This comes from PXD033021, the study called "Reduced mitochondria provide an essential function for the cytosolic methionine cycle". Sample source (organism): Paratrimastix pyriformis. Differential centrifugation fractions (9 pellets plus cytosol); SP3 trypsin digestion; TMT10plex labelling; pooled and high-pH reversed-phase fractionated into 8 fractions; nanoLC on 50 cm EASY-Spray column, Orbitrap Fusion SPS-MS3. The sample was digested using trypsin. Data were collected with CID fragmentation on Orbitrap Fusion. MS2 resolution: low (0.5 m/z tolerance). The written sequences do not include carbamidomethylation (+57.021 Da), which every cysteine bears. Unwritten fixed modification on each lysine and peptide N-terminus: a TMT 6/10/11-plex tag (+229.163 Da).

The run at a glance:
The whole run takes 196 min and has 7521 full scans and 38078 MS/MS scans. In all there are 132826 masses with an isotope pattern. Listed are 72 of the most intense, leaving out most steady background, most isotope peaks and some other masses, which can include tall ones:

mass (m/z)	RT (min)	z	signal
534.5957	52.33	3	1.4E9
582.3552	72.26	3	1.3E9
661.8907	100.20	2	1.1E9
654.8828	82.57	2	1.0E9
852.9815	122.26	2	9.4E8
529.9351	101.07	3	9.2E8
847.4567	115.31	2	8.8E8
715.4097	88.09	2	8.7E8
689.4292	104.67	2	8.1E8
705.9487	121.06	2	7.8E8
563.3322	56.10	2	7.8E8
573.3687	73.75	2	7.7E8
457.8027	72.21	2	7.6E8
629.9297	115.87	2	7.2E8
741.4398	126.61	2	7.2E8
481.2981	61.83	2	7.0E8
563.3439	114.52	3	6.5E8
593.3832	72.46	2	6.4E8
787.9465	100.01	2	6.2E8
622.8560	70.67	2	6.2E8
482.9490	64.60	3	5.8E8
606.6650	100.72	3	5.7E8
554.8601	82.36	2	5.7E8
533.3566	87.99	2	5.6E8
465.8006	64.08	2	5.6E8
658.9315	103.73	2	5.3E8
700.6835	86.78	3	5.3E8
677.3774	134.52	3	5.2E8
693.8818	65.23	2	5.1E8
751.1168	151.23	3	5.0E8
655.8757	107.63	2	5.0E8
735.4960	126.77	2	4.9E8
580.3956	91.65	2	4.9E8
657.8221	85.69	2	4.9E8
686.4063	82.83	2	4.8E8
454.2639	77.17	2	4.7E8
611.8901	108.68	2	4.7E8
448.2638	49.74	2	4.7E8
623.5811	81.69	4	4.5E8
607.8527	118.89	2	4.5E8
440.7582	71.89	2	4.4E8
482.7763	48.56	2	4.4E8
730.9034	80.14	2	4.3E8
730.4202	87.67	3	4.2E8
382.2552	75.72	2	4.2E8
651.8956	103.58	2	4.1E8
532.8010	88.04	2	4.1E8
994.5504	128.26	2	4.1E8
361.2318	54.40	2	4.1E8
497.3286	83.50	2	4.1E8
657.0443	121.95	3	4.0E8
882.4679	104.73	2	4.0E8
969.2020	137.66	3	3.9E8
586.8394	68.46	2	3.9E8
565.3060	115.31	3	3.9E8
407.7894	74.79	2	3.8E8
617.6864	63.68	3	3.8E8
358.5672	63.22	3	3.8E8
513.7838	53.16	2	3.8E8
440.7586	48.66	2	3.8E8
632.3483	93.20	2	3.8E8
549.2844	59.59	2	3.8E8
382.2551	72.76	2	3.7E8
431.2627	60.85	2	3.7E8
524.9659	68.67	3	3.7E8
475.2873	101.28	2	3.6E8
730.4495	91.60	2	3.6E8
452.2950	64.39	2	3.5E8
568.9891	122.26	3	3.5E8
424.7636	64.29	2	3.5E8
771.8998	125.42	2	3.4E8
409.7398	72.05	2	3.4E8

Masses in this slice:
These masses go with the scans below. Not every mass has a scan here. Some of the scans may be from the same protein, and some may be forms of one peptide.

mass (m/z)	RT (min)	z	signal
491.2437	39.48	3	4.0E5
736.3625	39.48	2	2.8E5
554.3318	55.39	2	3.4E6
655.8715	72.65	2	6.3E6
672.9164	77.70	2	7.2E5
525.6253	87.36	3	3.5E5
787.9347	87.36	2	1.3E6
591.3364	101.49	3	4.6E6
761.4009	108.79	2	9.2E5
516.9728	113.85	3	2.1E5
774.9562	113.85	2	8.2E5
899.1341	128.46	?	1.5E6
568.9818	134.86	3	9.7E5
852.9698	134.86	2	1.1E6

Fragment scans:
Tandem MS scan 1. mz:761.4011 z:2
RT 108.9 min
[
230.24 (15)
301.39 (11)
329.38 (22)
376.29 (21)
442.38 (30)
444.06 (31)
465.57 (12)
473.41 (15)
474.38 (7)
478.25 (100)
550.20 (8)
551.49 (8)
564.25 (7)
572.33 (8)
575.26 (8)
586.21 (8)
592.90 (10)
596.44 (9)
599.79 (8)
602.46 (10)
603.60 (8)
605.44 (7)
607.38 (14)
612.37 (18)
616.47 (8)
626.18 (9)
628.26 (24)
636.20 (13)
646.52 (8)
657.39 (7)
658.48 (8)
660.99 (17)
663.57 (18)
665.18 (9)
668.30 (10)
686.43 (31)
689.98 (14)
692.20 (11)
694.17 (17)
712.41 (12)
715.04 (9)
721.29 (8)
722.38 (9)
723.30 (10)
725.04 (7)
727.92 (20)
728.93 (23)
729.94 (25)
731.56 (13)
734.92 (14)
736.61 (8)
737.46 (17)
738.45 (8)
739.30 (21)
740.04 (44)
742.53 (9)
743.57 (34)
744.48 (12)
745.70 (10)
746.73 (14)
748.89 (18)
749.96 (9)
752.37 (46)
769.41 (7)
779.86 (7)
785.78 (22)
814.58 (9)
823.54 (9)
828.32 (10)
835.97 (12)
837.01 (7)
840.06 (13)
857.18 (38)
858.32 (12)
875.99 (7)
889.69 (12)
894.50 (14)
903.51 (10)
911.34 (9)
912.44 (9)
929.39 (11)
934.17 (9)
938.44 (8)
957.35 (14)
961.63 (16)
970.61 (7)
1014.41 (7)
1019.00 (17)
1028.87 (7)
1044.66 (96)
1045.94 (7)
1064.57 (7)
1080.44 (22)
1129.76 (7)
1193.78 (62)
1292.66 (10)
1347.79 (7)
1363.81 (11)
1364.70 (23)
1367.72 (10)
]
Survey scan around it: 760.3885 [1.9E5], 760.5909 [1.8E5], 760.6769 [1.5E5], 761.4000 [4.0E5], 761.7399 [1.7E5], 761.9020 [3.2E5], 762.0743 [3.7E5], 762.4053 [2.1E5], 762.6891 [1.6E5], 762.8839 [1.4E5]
Marked peaks: y4 = 478.25, y6 = 694.17, y8 = 894.50, y9 = 1080.44, y10 = 1193.78, b1 = 329.38, b2 = 442.38, b3 = 628.26, b5 = 828.32, b6 = 929.39, b7 = 1044.66, b10 = 1347.79, y5-H2O = 575.26, a1 = 301.39, p-H2O 2+ = 752.37
Potential peptides:
1. VLWEATDTAMR | 99%

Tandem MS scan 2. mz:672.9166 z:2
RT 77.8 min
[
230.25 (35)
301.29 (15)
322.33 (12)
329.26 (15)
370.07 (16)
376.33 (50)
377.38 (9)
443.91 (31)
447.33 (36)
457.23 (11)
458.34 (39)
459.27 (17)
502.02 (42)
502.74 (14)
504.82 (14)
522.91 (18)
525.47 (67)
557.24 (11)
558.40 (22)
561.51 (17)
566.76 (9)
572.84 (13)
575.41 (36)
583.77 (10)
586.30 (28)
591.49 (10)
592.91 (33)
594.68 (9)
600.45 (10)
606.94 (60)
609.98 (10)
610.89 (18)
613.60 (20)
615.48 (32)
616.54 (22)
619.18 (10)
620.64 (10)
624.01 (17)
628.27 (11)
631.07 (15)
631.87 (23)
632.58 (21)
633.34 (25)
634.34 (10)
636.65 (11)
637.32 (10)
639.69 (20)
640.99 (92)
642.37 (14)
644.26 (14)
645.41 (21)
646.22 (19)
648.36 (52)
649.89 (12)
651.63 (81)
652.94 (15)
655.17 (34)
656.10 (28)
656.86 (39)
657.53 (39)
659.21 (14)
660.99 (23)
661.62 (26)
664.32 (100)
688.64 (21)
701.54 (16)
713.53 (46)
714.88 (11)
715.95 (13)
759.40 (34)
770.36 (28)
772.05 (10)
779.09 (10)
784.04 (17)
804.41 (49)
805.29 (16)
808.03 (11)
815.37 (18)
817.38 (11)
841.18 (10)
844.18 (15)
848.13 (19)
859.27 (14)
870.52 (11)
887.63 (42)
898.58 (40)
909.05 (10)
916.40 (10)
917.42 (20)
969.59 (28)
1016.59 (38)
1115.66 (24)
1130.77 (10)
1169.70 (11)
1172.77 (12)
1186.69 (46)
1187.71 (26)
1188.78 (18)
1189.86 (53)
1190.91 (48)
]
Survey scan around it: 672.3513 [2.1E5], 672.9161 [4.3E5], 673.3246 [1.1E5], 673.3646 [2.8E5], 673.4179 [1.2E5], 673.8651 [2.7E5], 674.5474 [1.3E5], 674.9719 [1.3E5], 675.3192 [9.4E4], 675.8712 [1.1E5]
Marked peaks: y1 = 376.33, y2 = 447.33, y3 = 575.41, y4 = 688.64, y5 = 759.40, y6 = 887.63, y7 = 1016.59, b1 = 329.26, b2 = 458.34, b3 = 586.30, b4 = 657.53, b6 = 898.58, b7 = 969.59, a1 = 301.29, a3 or y3-NH3 = 558.40, p-H2O 2+ = 664.32, y1 iso1 = 377.38
Potential peptides:
1. VEQALQAK | 99%

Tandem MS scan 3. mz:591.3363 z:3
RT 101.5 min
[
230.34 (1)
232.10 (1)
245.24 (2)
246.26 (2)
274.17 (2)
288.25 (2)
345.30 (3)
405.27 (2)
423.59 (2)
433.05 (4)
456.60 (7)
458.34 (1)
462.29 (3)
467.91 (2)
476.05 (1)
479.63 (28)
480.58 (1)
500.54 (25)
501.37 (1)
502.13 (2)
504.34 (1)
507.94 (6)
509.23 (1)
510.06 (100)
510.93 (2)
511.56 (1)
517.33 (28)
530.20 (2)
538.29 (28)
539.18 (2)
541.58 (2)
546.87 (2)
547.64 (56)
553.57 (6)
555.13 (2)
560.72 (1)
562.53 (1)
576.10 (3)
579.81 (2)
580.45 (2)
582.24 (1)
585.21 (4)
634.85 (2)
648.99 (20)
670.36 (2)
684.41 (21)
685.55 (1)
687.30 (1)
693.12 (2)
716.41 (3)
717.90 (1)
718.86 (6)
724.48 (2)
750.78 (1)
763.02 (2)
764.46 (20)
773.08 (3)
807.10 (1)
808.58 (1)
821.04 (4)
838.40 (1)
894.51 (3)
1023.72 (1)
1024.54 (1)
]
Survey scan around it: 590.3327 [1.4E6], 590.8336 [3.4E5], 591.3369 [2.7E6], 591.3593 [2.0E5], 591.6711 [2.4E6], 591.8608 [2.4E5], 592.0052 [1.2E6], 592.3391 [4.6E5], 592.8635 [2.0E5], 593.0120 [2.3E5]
Marked peaks: nothing assigned
Potential peptides: none found

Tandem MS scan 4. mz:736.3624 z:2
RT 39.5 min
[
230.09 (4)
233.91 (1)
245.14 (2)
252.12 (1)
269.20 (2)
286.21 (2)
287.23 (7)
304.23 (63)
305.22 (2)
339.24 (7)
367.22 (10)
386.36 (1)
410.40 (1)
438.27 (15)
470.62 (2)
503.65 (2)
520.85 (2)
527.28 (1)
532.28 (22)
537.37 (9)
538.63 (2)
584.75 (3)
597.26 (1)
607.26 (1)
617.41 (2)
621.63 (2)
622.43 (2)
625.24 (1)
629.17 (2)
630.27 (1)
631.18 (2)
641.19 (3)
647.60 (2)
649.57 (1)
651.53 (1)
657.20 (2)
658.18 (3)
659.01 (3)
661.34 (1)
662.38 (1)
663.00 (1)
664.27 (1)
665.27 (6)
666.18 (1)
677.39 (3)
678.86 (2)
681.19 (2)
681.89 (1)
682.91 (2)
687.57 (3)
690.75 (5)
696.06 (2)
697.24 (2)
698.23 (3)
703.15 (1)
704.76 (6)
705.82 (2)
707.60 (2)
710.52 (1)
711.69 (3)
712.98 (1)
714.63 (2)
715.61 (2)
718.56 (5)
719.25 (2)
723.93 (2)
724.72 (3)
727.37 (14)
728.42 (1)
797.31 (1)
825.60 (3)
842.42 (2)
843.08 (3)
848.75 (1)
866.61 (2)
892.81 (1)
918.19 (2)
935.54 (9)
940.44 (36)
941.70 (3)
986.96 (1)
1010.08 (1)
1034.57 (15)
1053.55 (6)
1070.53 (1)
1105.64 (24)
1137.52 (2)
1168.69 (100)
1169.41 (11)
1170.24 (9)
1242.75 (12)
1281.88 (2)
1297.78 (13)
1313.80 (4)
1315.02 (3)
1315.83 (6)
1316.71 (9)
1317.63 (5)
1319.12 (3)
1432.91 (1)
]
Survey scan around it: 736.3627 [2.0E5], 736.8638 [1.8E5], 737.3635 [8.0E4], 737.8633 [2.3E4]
Marked peaks: y2 = 304.23, y4 = 532.28, y7 = 935.54, y8 = 1034.57, y9 = 1105.64, b1 = 367.22, b2 = 438.27, b3 = 537.37, b5 = 825.60, b6 = 940.44, b7 = 1053.55, b8 = 1168.69, b9 = 1297.78, y2-H2O = 286.21, y2-NH3 = 287.23, a1 = 339.24, p-H2O 2+ = 727.37
Potential peptides:
1. HAVQCDIDER | 99%

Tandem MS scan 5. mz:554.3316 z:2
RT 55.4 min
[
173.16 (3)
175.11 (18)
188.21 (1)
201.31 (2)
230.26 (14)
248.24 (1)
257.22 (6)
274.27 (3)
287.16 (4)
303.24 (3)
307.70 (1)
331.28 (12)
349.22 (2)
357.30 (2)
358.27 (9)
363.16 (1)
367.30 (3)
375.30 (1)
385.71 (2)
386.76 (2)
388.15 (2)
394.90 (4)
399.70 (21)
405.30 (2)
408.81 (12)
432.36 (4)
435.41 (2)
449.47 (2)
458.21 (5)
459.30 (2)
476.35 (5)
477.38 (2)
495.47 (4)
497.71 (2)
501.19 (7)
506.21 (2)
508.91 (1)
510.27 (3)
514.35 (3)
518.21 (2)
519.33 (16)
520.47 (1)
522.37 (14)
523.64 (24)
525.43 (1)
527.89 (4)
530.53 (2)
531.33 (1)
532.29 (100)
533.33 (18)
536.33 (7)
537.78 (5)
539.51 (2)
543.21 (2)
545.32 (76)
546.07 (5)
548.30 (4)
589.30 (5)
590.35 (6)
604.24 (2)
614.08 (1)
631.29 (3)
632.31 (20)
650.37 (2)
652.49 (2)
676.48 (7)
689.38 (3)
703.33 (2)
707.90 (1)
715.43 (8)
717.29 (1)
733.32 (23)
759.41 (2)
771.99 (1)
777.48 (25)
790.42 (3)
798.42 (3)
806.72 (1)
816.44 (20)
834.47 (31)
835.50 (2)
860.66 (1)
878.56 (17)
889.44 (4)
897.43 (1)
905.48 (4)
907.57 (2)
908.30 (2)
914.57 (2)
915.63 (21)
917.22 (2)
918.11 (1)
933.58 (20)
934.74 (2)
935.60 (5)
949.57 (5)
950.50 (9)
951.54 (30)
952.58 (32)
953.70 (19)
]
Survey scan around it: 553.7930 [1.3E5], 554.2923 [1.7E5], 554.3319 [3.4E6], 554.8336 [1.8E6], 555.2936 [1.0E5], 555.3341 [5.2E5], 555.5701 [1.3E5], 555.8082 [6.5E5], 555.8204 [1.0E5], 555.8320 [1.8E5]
Marked peaks: y1 = 175.11, b6 = 933.58, b6-H2O = 915.63, a1 = 303.24, y2 or b1 = 331.28, y6 or b5 = 777.48, b6 iso1 = 934.74
Potential peptides:
1. TTIMTRR | 40%
2. something unlisted | 60%

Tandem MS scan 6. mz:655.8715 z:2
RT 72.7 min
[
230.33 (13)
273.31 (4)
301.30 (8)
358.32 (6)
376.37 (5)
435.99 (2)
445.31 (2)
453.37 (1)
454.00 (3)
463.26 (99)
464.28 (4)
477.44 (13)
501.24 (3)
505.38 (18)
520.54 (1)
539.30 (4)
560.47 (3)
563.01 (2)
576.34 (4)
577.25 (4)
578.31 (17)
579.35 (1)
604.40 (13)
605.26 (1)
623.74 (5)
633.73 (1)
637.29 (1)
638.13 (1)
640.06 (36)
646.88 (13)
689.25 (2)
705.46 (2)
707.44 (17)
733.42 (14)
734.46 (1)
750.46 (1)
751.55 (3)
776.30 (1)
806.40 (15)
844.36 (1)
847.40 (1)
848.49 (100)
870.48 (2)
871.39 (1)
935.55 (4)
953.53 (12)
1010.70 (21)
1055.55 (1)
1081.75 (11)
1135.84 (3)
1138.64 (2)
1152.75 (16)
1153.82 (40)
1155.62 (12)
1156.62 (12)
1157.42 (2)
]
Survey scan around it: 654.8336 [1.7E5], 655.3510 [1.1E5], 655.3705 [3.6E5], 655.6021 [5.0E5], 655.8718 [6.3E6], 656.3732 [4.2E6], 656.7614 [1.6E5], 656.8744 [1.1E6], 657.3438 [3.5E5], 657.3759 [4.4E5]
Marked peaks: y1 = 376.37, y2 = 463.26, y3 = 576.34, b6 = 848.49, y1-H2O = 358.32, a5 = 707.44, p-H2O 2+ = 646.88, y2 iso1 = 464.28
Potential peptides:
1. EAM[Oxidation]TGISK | 85%
2. something unlisted | 15%

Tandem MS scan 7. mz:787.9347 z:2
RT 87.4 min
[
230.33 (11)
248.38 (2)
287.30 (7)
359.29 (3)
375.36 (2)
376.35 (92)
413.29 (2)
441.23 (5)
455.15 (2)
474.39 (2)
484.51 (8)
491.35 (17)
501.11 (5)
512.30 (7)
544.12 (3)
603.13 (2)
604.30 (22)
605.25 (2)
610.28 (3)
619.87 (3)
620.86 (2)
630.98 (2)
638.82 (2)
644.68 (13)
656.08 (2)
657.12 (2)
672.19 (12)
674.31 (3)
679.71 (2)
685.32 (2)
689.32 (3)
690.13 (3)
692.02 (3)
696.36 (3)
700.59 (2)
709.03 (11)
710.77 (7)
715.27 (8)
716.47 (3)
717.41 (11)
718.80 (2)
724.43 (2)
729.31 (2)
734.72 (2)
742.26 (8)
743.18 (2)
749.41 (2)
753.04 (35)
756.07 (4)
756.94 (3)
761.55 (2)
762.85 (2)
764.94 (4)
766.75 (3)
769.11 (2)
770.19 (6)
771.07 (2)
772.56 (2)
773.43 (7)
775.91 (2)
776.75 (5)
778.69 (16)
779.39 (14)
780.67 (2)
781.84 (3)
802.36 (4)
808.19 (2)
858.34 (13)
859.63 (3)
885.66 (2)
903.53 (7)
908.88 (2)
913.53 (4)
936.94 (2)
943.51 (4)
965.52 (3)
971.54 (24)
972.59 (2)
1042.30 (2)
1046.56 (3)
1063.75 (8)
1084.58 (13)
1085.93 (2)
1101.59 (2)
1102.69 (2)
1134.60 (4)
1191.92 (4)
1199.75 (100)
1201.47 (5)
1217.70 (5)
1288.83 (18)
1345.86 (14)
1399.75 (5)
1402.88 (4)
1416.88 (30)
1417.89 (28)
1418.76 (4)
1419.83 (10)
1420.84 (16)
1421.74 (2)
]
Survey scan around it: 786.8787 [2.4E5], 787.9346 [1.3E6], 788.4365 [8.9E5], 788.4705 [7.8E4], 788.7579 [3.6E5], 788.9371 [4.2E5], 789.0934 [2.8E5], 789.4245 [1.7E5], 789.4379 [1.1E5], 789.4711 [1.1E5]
Marked peaks: y1 = 376.35, y2 = 491.35, y3 = 604.30, y4 = 717.41, y6 = 903.53, y7 = 1063.75, y8 = 1134.60, y10 = 1288.83, b1 = 287.30, b3 = 441.23, b4 = 512.30, b5 = 672.19, b7 = 858.34, b8 = 971.54, b9 = 1084.58, b10 = 1199.75, y1-NH3 = 359.29, y7-NH3 = 1046.56, a3 = 413.29, a4 = 484.51, y3 iso1 = 605.25, b8 iso1 = 972.59
Potential peptides:
1. GPGACDAILDK | 99%

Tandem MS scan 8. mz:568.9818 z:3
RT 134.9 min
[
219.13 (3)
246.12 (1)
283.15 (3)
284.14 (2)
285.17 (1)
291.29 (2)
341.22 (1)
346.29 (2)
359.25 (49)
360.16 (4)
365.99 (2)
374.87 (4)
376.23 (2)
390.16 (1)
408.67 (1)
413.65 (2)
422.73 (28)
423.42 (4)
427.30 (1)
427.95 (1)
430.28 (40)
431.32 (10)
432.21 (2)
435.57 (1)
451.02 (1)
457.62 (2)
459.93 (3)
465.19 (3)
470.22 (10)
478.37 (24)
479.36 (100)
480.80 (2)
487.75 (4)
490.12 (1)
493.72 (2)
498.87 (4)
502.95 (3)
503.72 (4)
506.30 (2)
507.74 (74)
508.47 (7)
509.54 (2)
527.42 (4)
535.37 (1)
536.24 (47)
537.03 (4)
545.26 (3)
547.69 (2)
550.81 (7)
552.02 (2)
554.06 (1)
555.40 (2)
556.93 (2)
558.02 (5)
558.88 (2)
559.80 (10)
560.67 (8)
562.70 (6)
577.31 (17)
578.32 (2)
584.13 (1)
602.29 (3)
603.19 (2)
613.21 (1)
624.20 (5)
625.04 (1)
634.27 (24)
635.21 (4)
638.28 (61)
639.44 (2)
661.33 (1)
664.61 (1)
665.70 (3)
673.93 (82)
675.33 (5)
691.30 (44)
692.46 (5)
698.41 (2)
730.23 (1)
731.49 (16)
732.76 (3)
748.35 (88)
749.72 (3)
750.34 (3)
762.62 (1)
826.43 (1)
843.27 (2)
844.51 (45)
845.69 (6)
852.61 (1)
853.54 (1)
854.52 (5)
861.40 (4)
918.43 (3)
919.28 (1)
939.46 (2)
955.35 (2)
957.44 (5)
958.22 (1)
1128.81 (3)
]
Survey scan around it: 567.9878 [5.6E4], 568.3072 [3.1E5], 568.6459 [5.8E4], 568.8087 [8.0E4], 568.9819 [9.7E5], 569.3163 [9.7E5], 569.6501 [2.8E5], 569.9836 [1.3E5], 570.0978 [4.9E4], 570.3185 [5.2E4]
Marked peaks: y3 = 359.25, y4 = 430.28, y5 = 577.31, y6 = 634.27, y7 = 691.30, y8 = 748.35, y8 2+ = 374.87, y9 = 861.40, y10 2+ = 487.75, b3 = 545.26, b4 = 602.29, b5 = 731.49, b6 = 844.51, b7 2+ = 479.36, b8 2+ = 507.74, b9 2+ = 536.24, b11 2+ = 638.28, b12 2+ = 673.93, b7-H2O 2+ = 470.22, y3 iso1 = 360.16, y5 iso1 = 578.32, y6 iso1 = 635.21, y7 iso1 = 692.46, b6 iso1 = 845.69
Potential peptides:
1. AMLGELIGGGFAPSR | 99%

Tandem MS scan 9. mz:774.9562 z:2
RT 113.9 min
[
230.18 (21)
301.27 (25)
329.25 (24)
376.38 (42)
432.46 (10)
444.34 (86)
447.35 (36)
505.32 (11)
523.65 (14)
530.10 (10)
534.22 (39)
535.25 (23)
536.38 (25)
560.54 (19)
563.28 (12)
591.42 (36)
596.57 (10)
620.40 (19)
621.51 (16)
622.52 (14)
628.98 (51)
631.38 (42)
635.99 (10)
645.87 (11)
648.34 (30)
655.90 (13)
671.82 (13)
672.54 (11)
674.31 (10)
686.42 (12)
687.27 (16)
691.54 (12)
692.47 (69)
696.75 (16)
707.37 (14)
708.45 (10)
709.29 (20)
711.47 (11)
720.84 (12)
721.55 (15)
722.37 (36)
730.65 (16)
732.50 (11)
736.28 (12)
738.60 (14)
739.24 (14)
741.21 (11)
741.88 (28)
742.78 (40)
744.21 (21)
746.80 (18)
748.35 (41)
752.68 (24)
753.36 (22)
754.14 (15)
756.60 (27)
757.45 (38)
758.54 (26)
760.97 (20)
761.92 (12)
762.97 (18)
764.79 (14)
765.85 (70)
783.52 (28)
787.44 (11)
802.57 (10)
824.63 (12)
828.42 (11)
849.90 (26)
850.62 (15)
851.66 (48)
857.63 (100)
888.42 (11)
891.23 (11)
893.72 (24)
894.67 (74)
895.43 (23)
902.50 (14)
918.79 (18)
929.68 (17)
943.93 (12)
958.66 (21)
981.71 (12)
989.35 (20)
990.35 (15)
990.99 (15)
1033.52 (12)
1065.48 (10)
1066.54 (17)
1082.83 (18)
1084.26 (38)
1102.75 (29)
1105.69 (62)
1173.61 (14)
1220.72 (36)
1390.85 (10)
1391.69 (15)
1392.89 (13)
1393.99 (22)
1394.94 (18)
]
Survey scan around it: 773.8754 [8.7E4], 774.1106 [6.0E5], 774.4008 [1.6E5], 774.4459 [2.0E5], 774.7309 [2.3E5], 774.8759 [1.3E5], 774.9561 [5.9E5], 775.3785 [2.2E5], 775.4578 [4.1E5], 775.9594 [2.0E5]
Marked peaks: y1 = 376.38, y2 = 447.35, y3 = 560.54, y4 = 631.38, y6 = 857.63, y7 = 958.66, y8 = 1105.69, y9 = 1220.72, b1 = 329.25, b2 = 444.34, b3 = 591.42, b4 = 692.47, b8 = 1102.75, b9 = 1173.61, a1 = 301.27, p-H2O 2+ = 765.85
Potential peptides:
1. VDFTPEALAK | 99%

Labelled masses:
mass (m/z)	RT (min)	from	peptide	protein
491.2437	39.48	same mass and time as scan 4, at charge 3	HAVQCDIDER	Spermidine synthase (A0ABQ8UKM0)
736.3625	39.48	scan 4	HAVQCDIDER	Spermidine synthase (A0ABQ8UKM0)
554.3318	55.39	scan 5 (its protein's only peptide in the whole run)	TTIMTRR (only a guess)	DNA topoisomerase (A0ABQ8UIV2), if the peptide is right (rests on one peptide)
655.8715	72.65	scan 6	EAM[Oxidation]TGISK	Conserved oligomeric Golgi complex subunit 4 (A0ABQ8UP54)
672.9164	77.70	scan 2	VEQALQAK	Conserved oligomeric Golgi complex subunit 4 (A0ABQ8UP54)
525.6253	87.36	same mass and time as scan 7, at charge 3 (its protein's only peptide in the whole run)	GPGACDAILDK	CATSPERD/E C-terminal domain-containing protein (A0ABQ8UTP0) (rests on one peptide)
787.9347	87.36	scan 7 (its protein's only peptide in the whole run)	GPGACDAILDK	CATSPERD/E C-terminal domain-containing protein (A0ABQ8UTP0) (rests on one peptide)
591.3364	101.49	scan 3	no label	-
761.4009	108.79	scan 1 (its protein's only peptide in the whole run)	VLWEATDTAMR	Retinol dehydrogenase 13 (A0ABQ8UJK9) (rests on one peptide)
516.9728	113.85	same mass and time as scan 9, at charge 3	VDFTPEALAK	Conserved oligomeric Golgi complex subunit 4 (A0ABQ8UP54)
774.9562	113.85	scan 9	VDFTPEALAK	Conserved oligomeric Golgi complex subunit 4 (A0ABQ8UP54)
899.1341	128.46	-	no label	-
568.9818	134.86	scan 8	AMLGELIGGGFAPSR	Spermidine synthase (A0ABQ8UKM0)
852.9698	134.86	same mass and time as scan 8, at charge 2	AMLGELIGGGFAPSR	Spermidine synthase (A0ABQ8UKM0)

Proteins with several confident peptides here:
- Scans 2, 6 and 9: 3 peptides of Conserved oligomeric Golgi complex subunit 4 (PAPYR_4903, A0ABQ8UP54). These scans cover residues 2859-2866, 3273-3280 and 3539-3548 of its 3551 residues.
- Scans 4 and 8: 2 peptides of Spermidine synthase (PAPYR_4153, A0ABQ8UKM0). These scans cover residues 118-127 and 219-233 of its 319 residues.